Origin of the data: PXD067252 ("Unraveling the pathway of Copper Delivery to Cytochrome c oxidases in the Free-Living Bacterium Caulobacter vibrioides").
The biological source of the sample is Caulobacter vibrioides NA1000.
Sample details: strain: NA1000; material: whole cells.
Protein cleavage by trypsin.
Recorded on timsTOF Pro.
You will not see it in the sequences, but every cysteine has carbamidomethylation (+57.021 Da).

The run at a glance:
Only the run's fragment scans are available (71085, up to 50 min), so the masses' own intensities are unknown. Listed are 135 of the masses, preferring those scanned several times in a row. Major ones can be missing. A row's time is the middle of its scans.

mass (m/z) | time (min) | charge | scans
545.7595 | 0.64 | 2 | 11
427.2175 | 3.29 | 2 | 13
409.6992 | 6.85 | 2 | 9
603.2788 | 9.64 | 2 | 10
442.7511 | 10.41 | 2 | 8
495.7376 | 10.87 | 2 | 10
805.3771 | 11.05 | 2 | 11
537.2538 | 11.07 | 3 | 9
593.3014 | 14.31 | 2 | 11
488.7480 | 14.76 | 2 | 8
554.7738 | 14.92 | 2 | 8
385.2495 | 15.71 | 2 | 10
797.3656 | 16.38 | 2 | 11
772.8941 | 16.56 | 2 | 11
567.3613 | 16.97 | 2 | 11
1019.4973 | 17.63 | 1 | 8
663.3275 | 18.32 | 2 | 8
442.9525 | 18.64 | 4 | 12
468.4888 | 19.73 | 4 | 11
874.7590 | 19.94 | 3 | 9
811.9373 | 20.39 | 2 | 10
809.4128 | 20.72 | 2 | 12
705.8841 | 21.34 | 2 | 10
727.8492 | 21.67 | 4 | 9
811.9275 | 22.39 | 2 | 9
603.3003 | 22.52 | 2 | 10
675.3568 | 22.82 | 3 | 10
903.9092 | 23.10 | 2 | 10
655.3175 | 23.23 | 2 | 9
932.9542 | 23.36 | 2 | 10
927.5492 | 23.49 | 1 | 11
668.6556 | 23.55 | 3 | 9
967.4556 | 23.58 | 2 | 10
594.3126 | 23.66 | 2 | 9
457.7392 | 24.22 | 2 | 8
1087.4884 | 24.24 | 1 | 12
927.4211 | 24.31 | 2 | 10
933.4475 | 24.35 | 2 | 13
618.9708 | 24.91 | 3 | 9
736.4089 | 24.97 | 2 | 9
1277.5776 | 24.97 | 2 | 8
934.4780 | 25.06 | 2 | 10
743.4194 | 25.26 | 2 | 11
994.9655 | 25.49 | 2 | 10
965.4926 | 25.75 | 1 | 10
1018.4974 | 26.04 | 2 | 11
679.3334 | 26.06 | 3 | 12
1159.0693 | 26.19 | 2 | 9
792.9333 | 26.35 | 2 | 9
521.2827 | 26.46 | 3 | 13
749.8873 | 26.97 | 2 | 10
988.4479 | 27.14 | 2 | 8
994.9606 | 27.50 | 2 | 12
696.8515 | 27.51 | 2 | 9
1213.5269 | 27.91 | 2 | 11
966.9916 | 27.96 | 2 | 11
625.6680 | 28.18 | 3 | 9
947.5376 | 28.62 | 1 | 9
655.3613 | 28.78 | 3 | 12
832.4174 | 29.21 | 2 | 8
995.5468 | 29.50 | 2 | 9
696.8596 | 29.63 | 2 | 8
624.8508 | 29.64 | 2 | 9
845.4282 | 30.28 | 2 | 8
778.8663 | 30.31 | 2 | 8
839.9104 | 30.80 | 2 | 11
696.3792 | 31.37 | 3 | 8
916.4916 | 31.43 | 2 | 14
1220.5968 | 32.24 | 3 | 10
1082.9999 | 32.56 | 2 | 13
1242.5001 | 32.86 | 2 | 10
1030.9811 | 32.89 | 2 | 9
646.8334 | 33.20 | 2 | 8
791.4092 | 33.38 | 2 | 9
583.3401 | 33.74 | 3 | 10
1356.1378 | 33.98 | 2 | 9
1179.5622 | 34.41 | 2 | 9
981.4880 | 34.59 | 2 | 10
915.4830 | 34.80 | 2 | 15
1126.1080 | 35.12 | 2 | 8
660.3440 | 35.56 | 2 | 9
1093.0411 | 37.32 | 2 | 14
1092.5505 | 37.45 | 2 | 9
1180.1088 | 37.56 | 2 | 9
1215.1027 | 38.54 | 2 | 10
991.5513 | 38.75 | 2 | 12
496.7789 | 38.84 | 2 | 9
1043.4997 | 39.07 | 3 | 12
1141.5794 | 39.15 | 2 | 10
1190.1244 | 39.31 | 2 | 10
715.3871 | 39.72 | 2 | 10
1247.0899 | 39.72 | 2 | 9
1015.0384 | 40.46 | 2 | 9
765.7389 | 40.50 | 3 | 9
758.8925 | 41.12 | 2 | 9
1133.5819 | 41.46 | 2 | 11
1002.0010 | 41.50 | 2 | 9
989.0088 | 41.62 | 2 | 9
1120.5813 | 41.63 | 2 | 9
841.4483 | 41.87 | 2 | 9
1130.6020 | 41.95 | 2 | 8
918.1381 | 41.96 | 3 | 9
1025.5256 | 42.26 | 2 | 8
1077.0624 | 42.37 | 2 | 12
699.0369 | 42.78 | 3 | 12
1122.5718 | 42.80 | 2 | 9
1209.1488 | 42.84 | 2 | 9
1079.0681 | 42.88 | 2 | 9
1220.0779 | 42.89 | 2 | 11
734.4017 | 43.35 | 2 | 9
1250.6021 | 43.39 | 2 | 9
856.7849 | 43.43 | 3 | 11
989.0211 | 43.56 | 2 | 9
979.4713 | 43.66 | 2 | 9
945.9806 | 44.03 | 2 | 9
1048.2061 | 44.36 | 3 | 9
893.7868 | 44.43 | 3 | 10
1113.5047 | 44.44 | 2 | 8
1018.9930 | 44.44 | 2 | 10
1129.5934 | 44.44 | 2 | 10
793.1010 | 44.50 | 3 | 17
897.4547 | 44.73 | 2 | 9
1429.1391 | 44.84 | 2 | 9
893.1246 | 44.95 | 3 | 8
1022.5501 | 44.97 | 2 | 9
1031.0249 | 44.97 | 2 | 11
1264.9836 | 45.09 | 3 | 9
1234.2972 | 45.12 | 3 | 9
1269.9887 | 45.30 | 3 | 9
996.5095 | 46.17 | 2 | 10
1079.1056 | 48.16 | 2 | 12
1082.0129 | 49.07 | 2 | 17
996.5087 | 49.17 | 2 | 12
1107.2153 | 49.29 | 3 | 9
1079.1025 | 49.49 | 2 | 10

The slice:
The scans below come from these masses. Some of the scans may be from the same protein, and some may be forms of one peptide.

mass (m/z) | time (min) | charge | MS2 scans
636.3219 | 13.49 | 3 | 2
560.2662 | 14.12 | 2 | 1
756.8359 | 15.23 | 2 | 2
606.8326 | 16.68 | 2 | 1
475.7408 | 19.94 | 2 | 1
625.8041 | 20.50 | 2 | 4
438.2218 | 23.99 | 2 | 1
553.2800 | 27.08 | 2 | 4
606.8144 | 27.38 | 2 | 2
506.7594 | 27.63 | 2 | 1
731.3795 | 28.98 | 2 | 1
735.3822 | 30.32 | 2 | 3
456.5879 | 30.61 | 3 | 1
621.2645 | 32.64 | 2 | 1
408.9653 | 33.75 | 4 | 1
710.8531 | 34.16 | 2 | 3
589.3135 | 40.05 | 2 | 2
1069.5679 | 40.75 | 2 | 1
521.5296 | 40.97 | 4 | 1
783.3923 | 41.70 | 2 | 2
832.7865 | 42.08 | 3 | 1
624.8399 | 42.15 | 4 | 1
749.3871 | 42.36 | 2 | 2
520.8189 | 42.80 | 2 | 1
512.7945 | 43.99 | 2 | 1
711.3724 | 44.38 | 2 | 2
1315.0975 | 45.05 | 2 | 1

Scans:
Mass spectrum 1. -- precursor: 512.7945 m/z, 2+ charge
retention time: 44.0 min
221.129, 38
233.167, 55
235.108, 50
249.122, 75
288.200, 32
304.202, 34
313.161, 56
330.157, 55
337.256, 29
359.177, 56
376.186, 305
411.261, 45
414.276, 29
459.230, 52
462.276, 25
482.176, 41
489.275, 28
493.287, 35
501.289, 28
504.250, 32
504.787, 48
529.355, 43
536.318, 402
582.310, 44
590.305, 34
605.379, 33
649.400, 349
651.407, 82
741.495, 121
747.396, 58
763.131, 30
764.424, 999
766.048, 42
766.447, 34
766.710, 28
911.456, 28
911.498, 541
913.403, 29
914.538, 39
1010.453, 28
Assigned peaks: 288.20: y2+, 536.32: y4+, 649.40: y5+, 764.42: y6+, 911.50: y7+, 376.19: b3+, 489.28: b4+, 747.40: y6-NH3+, 233.17: a2+, 221.13: internal TF-CO, 249.12: internal TF
Best match: LFDITFIR, probability 0.99
Source protein: Conserved hypothetical membrane protein (CCNA_00490, A0A0H3C3V2)

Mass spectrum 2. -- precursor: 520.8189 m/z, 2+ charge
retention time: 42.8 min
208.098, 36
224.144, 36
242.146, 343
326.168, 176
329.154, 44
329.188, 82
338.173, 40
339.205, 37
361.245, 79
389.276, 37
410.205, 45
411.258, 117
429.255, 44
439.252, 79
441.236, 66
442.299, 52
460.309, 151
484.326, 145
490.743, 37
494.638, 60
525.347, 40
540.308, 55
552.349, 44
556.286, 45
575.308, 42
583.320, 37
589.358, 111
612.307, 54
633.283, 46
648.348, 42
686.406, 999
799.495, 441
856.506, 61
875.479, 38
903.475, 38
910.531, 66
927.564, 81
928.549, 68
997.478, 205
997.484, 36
Assigned peaks: 686.41: y7+, 799.50: y8+, 856.51: y9+, 927.56: y10+, 242.15: b3+, 540.31: b7+, 910.53: y10-NH3+
Best match: LAGLGAGARVR, probability 0.95
Source protein: Pilus assembly protein CpaD (cpaD, A0A0H3CB87)

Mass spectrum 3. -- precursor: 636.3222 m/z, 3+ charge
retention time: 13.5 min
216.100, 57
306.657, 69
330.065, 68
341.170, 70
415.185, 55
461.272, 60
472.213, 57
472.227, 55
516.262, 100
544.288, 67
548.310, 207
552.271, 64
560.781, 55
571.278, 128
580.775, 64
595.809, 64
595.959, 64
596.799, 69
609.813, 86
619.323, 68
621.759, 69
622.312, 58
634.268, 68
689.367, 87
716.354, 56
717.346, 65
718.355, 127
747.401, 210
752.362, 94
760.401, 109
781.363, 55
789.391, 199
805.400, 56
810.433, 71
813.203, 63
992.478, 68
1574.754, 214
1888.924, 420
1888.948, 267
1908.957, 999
Assigned peaks: 461.27: y5+, 548.31: y6+, 747.40: y8+, 595.81: y12++, 717.35: b7+, 516.26: b10++, 580.78: b11++, 752.36: b15++, 1574.75: b16+, 306.66: b6-H2O++, 216.10: internal ASG
Best match: RGEVTSSAKDEQASGAVSK, probability 0.90
Source protein: Pilus assembly protein CpaD (cpaD, A0A0H3CB87)

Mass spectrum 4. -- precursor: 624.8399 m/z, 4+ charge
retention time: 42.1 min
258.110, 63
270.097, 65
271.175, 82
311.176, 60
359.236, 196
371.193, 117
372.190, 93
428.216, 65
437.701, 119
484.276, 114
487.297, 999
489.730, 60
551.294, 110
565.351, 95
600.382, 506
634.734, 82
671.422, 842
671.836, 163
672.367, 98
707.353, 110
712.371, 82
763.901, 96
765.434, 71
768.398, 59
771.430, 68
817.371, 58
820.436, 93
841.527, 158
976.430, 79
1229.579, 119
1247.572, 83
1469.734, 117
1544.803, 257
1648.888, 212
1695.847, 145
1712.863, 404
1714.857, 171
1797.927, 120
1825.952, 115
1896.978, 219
Assigned peaks: 359.24: y3+, 487.30: y4+, 600.38: y5+, 671.42: y6+, 841.53: y8+, 258.11: b3+, 371.19: b4+, 484.28: b5+, 1712.86: b17+, 1825.95: b18+, 1896.98: b19+, 271.18: y2-NH3+, 1695.85: b17-NH3+
Best match: DAALLGPVTHHMNLGQGLAIQALR, probability 0.90
Source protein: Beta-glucosidase (CCNA_02220, A0A0H3C9V1)

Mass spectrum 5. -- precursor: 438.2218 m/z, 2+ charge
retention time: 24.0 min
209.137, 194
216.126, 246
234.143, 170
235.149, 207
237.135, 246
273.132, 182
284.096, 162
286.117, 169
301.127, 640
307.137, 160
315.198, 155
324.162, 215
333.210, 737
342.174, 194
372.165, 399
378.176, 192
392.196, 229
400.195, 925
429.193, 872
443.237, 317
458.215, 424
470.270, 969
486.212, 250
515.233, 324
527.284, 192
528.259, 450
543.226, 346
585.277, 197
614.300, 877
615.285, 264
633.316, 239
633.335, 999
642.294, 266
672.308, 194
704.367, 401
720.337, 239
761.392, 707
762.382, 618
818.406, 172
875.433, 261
Assigned peaks: no ion series assigned
Best match: no reliable match

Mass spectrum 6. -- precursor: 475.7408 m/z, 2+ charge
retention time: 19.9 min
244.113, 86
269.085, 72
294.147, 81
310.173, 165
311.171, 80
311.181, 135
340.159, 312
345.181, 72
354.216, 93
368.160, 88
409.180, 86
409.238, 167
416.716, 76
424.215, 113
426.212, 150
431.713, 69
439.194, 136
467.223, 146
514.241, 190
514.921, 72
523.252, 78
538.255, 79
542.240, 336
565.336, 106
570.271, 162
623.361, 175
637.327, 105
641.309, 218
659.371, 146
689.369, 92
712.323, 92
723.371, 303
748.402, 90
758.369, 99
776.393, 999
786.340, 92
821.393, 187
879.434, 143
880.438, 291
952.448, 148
Assigned peaks: 310.17: y2+, 409.24: y3+, 565.34: y5+, 748.40: y8+, 879.43: y9+, 542.24: b7+, 641.31: b8+, 431.71: y9-NH3++, 244.11: a3+, 514.24: a7+, 467.22: parent-NH3++
Best match: AMS[Dehydrated]GGGVVYK, probability 0.85; or something else, probability 0.15
Source protein: Acetyl esterase (CCNA_00810, A0A0H3C6L6)

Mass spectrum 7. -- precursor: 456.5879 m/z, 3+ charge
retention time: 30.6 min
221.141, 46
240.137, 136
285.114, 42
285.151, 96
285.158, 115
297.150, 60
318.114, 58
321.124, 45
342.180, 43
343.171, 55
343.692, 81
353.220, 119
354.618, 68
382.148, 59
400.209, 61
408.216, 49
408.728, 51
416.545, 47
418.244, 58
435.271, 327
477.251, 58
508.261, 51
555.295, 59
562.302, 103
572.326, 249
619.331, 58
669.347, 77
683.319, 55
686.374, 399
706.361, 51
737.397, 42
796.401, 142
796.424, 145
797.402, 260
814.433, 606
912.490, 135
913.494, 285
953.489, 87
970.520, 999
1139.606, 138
Assigned peaks: 435.27: y3+, 572.33: y4+, 686.37: y5+, 343.69: y5++, 814.43: y6+, 913.49: y7+, 970.52: y8+, 285.16: b3+, 796.42: b8+, 418.24: y3-NH3+, 555.30: y4-NH3+, 669.35: y5-NH3+, 797.40: y6-NH3+, 953.49: y8-NH3+, 477.25: y8-NH3++, 562.30: y10-NH3++, 619.33: y11-NH3++, 342.18: internal VQN
Best match: LNGIGVQNHFIR, probability 0.99
Source protein: Phosphoribosylaminoimidazole-succinocarboxamide synthase 1 (purC1, Q9A5F9)

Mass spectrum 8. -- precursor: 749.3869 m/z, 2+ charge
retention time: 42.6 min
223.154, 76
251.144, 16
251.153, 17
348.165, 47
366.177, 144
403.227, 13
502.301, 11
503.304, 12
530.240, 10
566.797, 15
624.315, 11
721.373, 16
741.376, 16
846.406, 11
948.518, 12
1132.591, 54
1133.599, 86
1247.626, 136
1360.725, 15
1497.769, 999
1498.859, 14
Assigned peaks: 403.23: y3+, 502.30: y4+, 948.52: y8+, 1132.59: y10+, 566.80: y10++, 1247.63: y11+, 624.32: y11++, 1360.73: y12+, 251.15: b2+, 366.18: b3+, 348.17: b3-H2O+, 223.15: a2+, 1497.77: parent+
Best match: HIDPSGLFEVLDR, probability 0.99
Source protein: Beta-glucosidase (CCNA_02220, A0A0H3C9V1)

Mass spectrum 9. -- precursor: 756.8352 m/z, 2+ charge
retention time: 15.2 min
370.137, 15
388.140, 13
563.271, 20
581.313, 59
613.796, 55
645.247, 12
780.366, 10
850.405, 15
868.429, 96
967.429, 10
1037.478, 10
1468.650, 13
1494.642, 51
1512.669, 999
Assigned peaks: 581.31: y4+, 868.43: y7+, 563.27: y10++, 613.80: y11++, 388.14: b4+, 645.25: b7+, 780.37: y6-NH3+, 850.41: y7-H2O+, 1037.48: y9-NH3+, 370.14: b4-H2O+, 1512.67: parent+
Best match: NGDTAADATDSYRR, probability 0.90
Source protein: Beta-glucosidase (CCNA_02220, A0A0H3C9V1)

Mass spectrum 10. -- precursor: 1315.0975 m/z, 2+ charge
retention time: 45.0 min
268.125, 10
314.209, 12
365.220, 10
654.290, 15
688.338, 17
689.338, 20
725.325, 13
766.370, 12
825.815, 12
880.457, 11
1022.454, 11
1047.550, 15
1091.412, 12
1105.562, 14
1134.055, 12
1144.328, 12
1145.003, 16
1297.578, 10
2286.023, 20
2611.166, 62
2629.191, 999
Assigned peaks: 766.37: y6+, 1047.55: y9+, 2286.02: y21+, 688.34: b6+, 2629.19: parent+
Best match: MLVTENGCSDPFSSGPAILDDTFR, probability 0.60; or something else, probability 0.40
Source protein: Beta-glucosidase (CCNA_02220, A0A0H3C9V1), if the peptide is right

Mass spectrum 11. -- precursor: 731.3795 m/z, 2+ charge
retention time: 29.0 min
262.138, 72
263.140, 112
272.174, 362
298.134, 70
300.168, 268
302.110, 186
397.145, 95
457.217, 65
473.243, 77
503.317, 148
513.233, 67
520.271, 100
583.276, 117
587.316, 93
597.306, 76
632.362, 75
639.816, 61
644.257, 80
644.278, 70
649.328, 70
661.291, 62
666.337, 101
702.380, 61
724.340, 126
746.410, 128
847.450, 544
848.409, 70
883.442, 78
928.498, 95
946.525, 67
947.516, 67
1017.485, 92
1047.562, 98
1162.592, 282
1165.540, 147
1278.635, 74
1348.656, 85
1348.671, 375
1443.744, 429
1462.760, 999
Assigned peaks: 262.14: y2+, 503.32: y4+, 632.36: y5+, 746.41: y6+, 847.45: y7+, 946.53: y8+, 1047.56: y9+, 1162.59: y10+, 1348.67: y11+, 300.17: b2+, 928.50: y8-H2O+, 666.34: y11-NH3++, 597.31: b5-H2O+, 649.33: b11-H2O++, 272.17: a2+, 302.11: internal WD
Best match: LWDTVTNEKLDK, probability 0.99
Source protein: Phosphoribosylaminoimidazole-succinocarboxamide synthase 1 (purC1, Q9A5F9)

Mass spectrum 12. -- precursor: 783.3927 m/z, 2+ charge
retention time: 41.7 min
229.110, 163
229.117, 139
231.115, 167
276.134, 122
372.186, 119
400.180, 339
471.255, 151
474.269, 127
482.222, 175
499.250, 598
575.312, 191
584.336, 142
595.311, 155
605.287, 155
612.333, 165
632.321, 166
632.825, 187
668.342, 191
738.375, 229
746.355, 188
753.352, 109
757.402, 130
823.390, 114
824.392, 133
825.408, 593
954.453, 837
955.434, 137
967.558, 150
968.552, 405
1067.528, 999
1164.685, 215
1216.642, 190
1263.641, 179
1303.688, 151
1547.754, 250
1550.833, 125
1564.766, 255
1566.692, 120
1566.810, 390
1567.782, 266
Assigned peaks: 474.27: y4+, 575.31: y5+, 738.38: y6+, 825.41: y7+, 954.45: y8+, 1067.53: y9+, 229.12: b2+, 400.18: b4+, 499.25: b5+, 612.33: b6+, 482.22: b5-NH3+, 595.31: b6-NH3+, 372.19: a4+, 471.26: a5+, 584.34: a6+
Best match: DLGNVIESYTEVAR, probability 0.99
Source protein: Phosphoribosylaminoimidazole-succinocarboxamide synthase 1 (purC1, Q9A5F9)

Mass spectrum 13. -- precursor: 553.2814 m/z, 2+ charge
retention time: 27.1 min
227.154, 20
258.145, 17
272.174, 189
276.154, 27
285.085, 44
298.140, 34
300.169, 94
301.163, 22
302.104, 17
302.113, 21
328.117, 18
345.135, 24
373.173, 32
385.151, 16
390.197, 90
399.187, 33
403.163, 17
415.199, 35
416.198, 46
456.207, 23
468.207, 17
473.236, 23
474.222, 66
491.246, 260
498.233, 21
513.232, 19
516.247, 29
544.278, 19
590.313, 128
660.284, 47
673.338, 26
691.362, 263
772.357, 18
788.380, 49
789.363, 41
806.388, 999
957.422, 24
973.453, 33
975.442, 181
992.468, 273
Relative to scan 11, the neutral mass is about 356.20 Da lighter. Recurring here: scan 11's b2+. Moved by the same mass: scan 11's y7+ to 491.25 (y4+ here), y9+ to 691.36 (y6+ here), y10+ to 806.39 (y7+ here), y11+ to 992.47 (y8+ here).
Assigned peaks: 276.15: y2+, 390.20: y3+, 491.25: y4+, 590.31: y5+, 691.36: y6+, 806.39: y7+, 992.47: y8+, 300.17: b2+, 415.20: b3+, 516.25: b4+, 258.15: y2-H2O+, 373.17: y3-NH3+, 473.24: y4-H2O+, 474.22: y4-NH3+, 788.38: y7-H2O+, 789.36: y7-NH3+, 975.44: y8-NH3+, 498.23: b4-H2O+, 272.17: a2+, 544.28: parent-H2O++, 302.11: internal WD, 385.15: internal WDT-H2O, 403.16: internal WDT
Best match: LWDTVTNEK, probability 0.99
Source protein: Phosphoribosylaminoimidazole-succinocarboxamide synthase 1 (purC1, Q9A5F9)

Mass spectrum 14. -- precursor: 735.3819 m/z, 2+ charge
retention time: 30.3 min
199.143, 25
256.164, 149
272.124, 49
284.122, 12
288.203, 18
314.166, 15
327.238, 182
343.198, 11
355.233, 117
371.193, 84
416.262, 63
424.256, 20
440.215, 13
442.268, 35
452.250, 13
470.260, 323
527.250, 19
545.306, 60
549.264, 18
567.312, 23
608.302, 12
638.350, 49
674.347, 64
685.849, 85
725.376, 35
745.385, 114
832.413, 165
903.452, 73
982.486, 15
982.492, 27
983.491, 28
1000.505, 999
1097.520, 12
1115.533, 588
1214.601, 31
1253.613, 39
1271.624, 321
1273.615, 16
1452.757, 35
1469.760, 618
Assigned peaks: 288.20: y2+, 416.26: y4+, 545.31: y5+, 674.35: y6+, 745.39: y7+, 832.41: y8+, 903.45: y9+, 1000.51: y10+, 1115.53: y11+, 1214.60: y12+, 1271.62: y13+, 685.85: y14++, 199.14: b2+, 256.16: b3+, 355.23: b4+, 470.26: b5+, 567.31: b6+, 638.35: b7+, 725.38: b8+, 982.49: y10-H2O+, 1097.52: y11-H2O+, 549.26: y11-H2O++, 1253.61: y13-H2O+, 452.25: b5-H2O+, 327.24: a4+, 442.27: a5+, 1469.76: parent+, 272.12: internal GVD, 284.12: internal DPA, 371.19: internal VGVD, 983.49: y10-H2O+ isotope
Best match: VVGVDPASAEEGAIR, probability 0.99
Source protein: Pilus assembly protein CpaD (cpaD, A0A0H3CB87)

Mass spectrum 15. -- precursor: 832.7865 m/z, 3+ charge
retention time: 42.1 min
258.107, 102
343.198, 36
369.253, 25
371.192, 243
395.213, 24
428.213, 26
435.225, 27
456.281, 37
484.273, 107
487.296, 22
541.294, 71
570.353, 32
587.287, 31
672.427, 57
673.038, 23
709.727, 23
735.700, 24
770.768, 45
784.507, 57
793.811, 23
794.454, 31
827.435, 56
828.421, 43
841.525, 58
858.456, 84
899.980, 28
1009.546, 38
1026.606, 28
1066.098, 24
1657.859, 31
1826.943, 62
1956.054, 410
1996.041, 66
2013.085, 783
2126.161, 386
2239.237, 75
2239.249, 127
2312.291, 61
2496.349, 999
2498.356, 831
The same neutral mass as scan 4, at another charge and at about the same time. The peaks in common include that scan's b3+, b4+, b5+, y4+ and y8+.
Assigned peaks: 487.30: y4+, 784.51: y7+, 841.53: y8+, 1026.61: y10+, 570.35: y11++, 1956.05: y18+, 2013.09: y19+, 2126.16: y20+, 2239.25: y21+, 770.77: y22+++, 258.11: b3+, 371.19: b4+, 484.27: b5+, 541.29: b6+, 828.42: b16++, 1996.04: y19-NH3+, 343.20: a4+, 456.28: a5+, 2496.35: parent+
Best match: DAALLGPVTHHMNLGQGLAIQALR, probability 0.90
Source protein: Beta-glucosidase (CCNA_02220, A0A0H3C9V1)

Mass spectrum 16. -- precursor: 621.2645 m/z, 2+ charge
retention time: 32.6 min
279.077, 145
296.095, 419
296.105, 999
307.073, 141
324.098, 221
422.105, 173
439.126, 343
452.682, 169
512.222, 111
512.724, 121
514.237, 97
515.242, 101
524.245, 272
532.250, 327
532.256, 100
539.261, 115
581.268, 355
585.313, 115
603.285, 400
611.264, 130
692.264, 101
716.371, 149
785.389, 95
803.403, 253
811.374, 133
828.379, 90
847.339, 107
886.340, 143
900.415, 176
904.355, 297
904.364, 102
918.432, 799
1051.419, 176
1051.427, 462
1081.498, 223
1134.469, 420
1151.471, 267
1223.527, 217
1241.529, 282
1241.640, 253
Assigned peaks: 532.25: y5+, 603.29: y6+, 716.37: y7+, 803.40: y8+, 918.43: y9+, 1081.50: y10+, 324.10: b2+, 439.13: b3+, 847.34: b7+, 904.36: b8+, 452.68: b8++, 1051.43: b9+, 514.24: y5-H2O+, 785.39: y8-H2O+, 900.42: y9-H2O+, 692.26: b6-H2O+, 886.34: b8-H2O+, 1134.47: b10-H2O+, 296.11: a2+, 1241.53: parent+
Best match: CYDSLAHGFTA, probability 0.99
Source protein: Acetyl esterase (CCNA_00810, A0A0H3C6L6)

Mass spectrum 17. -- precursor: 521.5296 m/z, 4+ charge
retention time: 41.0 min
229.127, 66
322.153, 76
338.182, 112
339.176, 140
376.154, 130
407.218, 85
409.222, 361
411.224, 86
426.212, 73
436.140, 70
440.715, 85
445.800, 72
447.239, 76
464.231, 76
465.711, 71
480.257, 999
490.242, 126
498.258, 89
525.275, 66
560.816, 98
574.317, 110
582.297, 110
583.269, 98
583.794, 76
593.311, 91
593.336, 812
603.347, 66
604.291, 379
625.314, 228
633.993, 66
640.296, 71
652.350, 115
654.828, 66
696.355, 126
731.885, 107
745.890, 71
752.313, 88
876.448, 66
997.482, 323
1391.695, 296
Assigned peaks: 338.18: y2+, 409.22: y3+, 480.26: y4+, 593.34: y5+, 525.28: y9++, 574.32: b11++, 1391.70: b13+, 696.36: b13++, 745.89: b14++, 583.27: internal PAGLED, 625.31: internal PDHKF
Best match: LAPDHKFPAGLEDVLAAYR, probability 0.90
Source protein: Acetyl esterase (CCNA_00810, A0A0H3C6L6)

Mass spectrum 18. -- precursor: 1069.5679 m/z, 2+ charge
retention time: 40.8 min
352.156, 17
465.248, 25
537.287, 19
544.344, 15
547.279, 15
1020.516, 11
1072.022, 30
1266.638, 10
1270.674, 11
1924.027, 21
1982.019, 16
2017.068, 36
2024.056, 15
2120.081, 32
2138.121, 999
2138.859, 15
Assigned peaks: 544.34: y6+, 1924.03: y19+, 352.16: b3+, 465.25: b4+, 1020.52: b10+, 2138.12: parent+
Best match: VDHIAGGEIQLAQFDLGGGLK, probability 0.90
Source protein: DUF2171 domain-containing protein (CCNA_01601, A0A0H3C7U6)

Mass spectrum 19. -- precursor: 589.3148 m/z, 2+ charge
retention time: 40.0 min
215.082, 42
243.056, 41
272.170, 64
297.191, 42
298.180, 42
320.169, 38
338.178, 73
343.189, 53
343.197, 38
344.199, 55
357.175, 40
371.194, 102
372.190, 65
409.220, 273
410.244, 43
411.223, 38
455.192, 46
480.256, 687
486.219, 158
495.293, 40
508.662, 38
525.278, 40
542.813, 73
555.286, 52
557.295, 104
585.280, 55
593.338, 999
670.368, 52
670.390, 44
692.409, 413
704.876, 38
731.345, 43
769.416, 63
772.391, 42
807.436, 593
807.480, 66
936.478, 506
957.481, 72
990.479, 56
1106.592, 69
Against scan 17, this peptide measures about 905.47 Da lighter. Recurring here: scan 17's y2+, y3+, y4+, y5+ and y9++. Shifted by that mass: scan 17's b13+ to 486.22 (b5+ here).
Assigned peaks: 338.18: y2+, 409.22: y3+, 480.26: y4+, 593.34: y5+, 692.41: y6+, 807.44: y7+, 936.48: y8+, 525.28: y9++, 1106.59: y10+, 371.19: b4+, 486.22: b5+, 585.28: b6+, 769.42: b8+, 320.17: y2-H2O+, 343.20: a4+, 557.30: a6+
Best match: AGLEDVLAAYR, probability 0.99
Source protein: Acetyl esterase (CCNA_00810, A0A0H3C6L6)

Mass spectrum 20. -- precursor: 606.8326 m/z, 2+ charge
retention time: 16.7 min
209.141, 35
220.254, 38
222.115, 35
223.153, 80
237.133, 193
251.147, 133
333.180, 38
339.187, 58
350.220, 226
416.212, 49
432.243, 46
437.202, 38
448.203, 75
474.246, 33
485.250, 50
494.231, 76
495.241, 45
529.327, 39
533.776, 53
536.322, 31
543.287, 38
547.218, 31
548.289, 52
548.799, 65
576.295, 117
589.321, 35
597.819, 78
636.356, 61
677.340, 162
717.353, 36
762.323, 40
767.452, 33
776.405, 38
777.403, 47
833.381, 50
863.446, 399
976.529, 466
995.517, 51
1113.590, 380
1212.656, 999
Assigned peaks: 333.18: y3+, 448.20: y4+, 576.30: y5+, 677.34: y6+, 776.41: y7+, 863.45: y8+, 976.53: y9+, 1113.59: y10+, 237.13: b2+, 350.22: b3+, 536.32: b5+, 995.52: b9+, 533.78: b10++, 548.29: y10-H2O++, 432.24: b8-NH3++, 209.14: a2+, 597.82: parent-H2O++, 1212.66: parent+
Best match: VHLSVTKDDAK, probability 0.99
Source protein: DUF2171 domain-containing protein (CCNA_01601, A0A0H3C7U6)

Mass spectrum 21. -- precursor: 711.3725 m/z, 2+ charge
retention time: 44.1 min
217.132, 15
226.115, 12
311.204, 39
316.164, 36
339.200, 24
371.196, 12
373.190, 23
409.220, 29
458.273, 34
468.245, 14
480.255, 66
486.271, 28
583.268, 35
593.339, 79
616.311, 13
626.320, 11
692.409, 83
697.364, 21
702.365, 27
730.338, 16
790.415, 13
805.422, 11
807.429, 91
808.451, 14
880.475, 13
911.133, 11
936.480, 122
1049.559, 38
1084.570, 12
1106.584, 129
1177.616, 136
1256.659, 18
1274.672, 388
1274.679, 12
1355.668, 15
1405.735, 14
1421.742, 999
Compared with scan 19, the neutral mass is about 244.12 Da heavier. Recurring here: that scan's y3+, y4+, y5+, y6+, y7+, y8+ and y10+. Moved by the same mass: scan 19's b5+ to 730.34 (b7+ here).
Assigned peaks: 409.22: y3+, 480.26: y4+, 593.34: y5+, 692.41: y6+, 807.43: y7+, 936.48: y8+, 1049.56: y9+, 1106.58: y10+, 1177.62: y11+, 1274.67: y12+, 316.16: b3+, 373.19: b4+, 486.27: b5+, 730.34: b7+, 1084.57: b11+, 790.42: y7-NH3+, 1256.66: y12-H2O+, 217.13: a2+, 458.27: a5+, 702.37: parent-H2O++, 1421.74: parent+, 339.20: internal PAGL, 468.25: internal PAGLE, 583.27: internal PAGLED
Best match: FPAGLEDVLAAYR, probability 0.99
Source protein: Acetyl esterase (CCNA_00810, A0A0H3C6L6)

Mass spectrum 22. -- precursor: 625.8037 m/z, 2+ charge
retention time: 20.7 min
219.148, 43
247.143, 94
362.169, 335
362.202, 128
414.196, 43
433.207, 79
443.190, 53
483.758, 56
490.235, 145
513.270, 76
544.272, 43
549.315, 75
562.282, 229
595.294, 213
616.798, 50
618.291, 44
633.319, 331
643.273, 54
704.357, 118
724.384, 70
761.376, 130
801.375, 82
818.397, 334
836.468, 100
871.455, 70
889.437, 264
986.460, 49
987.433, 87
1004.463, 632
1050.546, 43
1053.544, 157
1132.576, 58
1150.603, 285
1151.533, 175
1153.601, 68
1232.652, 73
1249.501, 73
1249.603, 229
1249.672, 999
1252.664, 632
Assigned peaks: no ion series assigned
Best match: unassigned

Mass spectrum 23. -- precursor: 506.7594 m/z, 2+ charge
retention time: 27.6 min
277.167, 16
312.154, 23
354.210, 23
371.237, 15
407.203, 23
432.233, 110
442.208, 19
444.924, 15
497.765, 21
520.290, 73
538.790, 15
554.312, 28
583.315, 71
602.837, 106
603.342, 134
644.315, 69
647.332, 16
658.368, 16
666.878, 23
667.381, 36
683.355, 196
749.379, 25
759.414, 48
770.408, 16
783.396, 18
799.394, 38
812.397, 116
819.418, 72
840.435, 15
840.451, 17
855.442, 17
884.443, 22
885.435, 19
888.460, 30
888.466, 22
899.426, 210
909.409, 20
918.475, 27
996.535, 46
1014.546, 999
Assigned peaks: 407.20: y3+, 520.29: y4+, 683.36: y5+, 812.40: y6+, 899.43: y7+, 312.15: b3-H2O+
Best match: ISEYIMTR, probability 0.99
Source protein: Phosphoribosylaminoimidazole-succinocarboxamide synthase 1 (purC1, Q9A5F9)

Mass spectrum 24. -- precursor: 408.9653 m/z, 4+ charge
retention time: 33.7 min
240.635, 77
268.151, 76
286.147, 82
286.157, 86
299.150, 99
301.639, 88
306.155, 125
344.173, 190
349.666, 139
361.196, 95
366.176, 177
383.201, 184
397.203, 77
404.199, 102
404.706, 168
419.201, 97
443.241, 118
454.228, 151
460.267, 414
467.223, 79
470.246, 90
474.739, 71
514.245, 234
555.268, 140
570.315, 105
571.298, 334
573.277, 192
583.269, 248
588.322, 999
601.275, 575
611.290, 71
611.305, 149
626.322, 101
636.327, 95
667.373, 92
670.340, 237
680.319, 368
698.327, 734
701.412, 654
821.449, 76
Assigned peaks: 361.20: y2+, 460.27: y3+, 588.32: y4+, 701.41: y5+, 383.20: b3+, 240.64: b4++, 611.29: b5+, 306.16: b5++, 698.33: b6+, 349.67: b6++, 344.17: y2-NH3+, 443.24: y3-NH3+, 570.32: y4-H2O+, 571.30: y4-NH3+, 286.16: y4-NH3++, 821.45: y6-NH3+, 366.18: b3-NH3+, 680.32: b6-H2O+, 404.71: parent-NH3++++, 514.25: internal ERPM
Best match: PERPMSPHLQVWR, probability 0.99
Source protein: Succinate dehydrogenase cytochrome b556 subunit (sdhC, A0A0H3CDW7)

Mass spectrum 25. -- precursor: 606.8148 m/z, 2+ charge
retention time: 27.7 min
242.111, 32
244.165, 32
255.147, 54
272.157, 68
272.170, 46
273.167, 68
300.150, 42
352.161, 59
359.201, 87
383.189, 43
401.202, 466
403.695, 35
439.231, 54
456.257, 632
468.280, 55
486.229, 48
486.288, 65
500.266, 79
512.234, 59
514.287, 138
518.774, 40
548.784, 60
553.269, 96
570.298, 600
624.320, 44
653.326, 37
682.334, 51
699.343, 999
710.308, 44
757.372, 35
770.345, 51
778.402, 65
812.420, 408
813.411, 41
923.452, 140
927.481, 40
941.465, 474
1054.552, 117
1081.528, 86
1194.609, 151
Assigned peaks: 272.17: y2+, 359.20: y3+, 456.26: y4+, 570.30: y5+, 699.34: y6+, 812.42: y7+, 1054.55: y9+, 272.16: b3+, 401.20: b4+, 514.29: b5+, 757.37: b7+, 941.47: b9+, 255.15: y2-NH3+, 439.23: y4-NH3+, 553.27: y5-NH3+, 518.77: y9-H2O++, 383.19: b4-H2O+, 923.45: b9-H2O+, 244.17: a3+, 486.29: a5+
Best match: TGLEIENPSPR, probability 0.99
Source protein: DUF3429 domain-containing protein (CCNA_02124, A0A0H3C909)

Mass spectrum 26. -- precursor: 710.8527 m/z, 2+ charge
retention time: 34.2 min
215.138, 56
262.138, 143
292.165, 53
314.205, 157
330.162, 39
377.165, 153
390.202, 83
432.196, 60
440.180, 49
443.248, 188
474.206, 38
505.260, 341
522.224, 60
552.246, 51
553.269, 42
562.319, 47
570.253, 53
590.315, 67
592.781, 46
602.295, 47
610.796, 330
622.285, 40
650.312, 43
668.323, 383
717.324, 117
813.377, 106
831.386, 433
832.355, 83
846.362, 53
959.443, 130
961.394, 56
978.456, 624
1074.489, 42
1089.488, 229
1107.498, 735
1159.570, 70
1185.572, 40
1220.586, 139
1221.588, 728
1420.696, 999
Assigned peaks: 262.14: y2+, 377.17: y3+, 505.26: y4+, 668.32: y5+, 831.39: y6+, 978.46: y7+, 1107.50: y8+, 1220.59: y9+, 610.80: y9++, 314.21: b3+, 443.25: b4+, 590.32: b5+, 1159.57: b9+, 650.31: y5-H2O+, 813.38: y6-H2O+, 1089.49: y8-H2O+, 562.32: a5+, 1420.70: parent+, 292.17: internal YK, 390.20: internal IEF, 440.18: internal EFY, 570.25: internal YYKD, 602.30: internal FYYK
Best match: SIIEFYYKDDK, probability 0.99
Source protein: Phosphoribosylaminoimidazole-succinocarboxamide synthase 1 (purC1, Q9A5F9)

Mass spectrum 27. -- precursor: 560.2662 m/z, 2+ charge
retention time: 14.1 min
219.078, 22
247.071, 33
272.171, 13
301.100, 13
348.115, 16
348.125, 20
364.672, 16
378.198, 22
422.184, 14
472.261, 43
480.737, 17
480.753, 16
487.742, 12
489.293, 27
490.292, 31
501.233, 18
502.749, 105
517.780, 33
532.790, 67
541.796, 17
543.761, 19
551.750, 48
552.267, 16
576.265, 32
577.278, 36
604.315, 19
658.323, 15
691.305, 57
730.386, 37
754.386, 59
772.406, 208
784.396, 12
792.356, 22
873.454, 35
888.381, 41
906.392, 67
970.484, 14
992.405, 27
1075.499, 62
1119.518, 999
Assigned peaks: 489.29: y4+, 604.32: y5+, 772.41: y7+, 873.45: y8+, 502.75: y9++, 247.07: b2+, 348.13: b3+, 472.26: y4-NH3+, 658.32: y6-NH3+, 754.39: y7-H2O+, 378.20: y7-NH3++, 219.08: a2+, 551.75: parent-NH3++, 1119.52: parent+
Best match: DMTPADTGRR, probability 0.99
Source protein: Pilus assembly protein CpaD (cpaD, A0A0H3CB87)

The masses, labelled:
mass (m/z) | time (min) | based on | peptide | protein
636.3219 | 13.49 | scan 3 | RGEVTSSAKDEQASGAVSK | cpaD
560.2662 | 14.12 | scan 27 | DMTPADTGRR | cpaD
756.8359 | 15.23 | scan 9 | NGDTAADATDSYRR | Beta-glucosidase (A0A0H3C9V1)
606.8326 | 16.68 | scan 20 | VHLSVTKDDAK | DUF2171 domain-containing protein (A0A0H3C7U6)
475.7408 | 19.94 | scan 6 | AMS[Dehydrated]GGGVVYK | Acetyl esterase (A0A0H3C6L6)
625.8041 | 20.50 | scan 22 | no label | -
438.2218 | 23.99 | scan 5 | no label | -
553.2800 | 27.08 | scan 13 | LWDTVTNEK | purC1
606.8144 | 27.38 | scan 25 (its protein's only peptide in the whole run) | TGLEIENPSPR | DUF3429 domain-containing protein (A0A0H3C909) (rests on one peptide)
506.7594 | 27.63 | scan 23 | ISEYIMTR | purC1
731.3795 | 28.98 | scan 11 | LWDTVTNEKLDK | purC1
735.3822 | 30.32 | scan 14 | VVGVDPASAEEGAIR | cpaD
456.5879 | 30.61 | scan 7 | LNGIGVQNHFIR | purC1
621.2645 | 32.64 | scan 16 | CYDSLAHGFTA | Acetyl esterase (A0A0H3C6L6)
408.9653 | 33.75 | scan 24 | PERPMSPHLQVWR | sdhC
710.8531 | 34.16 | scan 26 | SIIEFYYKDDK | purC1
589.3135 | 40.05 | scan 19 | AGLEDVLAAYR | Acetyl esterase (A0A0H3C6L6)
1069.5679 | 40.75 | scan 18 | VDHIAGGEIQLAQFDLGGGLK | DUF2171 domain-containing protein (A0A0H3C7U6)
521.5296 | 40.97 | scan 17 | LAPDHKFPAGLEDVLAAYR | Acetyl esterase (A0A0H3C6L6)
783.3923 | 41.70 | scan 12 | DLGNVIESYTEVAR | purC1
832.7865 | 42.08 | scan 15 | DAALLGPVTHHMNLGQGLAIQALR | Beta-glucosidase (A0A0H3C9V1)
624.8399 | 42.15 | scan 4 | DAALLGPVTHHMNLGQGLAIQALR | Beta-glucosidase (A0A0H3C9V1)
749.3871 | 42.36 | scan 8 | HIDPSGLFEVLDR | Beta-glucosidase (A0A0H3C9V1)
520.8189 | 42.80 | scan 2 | LAGLGAGARVR | cpaD
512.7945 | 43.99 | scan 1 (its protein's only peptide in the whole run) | LFDITFIR | Conserved hypothetical membrane protein (A0A0H3C3V2) (rests on one peptide)
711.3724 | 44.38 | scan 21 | FPAGLEDVLAAYR | Acetyl esterase (A0A0H3C6L6)
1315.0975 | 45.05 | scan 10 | MLVTENGCSDPFSSGPAILDDTFR (uncertain) | Beta-glucosidase (A0A0H3C9V1), if the peptide is right

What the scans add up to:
- Scans 2, 3, 14 and 27: 4 peptides of Pilus assembly protein CpaD (cpaD, A0A0H3CB87). These scans cover residues 106-131, 186-195 and 204-222 of its 225 residues.
- Scans 4, 8, 9 and 15: 3 peptides of Beta-glucosidase (CCNA_02220, A0A0H3C9V1). These scans cover residues 82-95, 221-244 and 360-372 of its 482 residues. Scan 10 may belong here too.
- Scans 6, 16, 17, 19 and 21: 5 peptides of Acetyl esterase (CCNA_00810, A0A0H3C6L6). These scans cover residues 56-65, 183-201 and 342-352 of its 380 residues.
- Scans 7, 11, 12, 13, 23 and 26: 6 peptides of Phosphoribosylaminoimidazole-succinocarboxamide synthase 1 (purC1, Q9A5F9). These scans cover residues 54-73, 117-127, 205-216 and 222-235 of its 252 residues.
- Scans 18 and 20: 2 peptides of DUF2171 domain-containing protein (CCNA_01601, A0A0H3C7U6). These scans cover residues 24-44 and 61-71 of its 78 residues.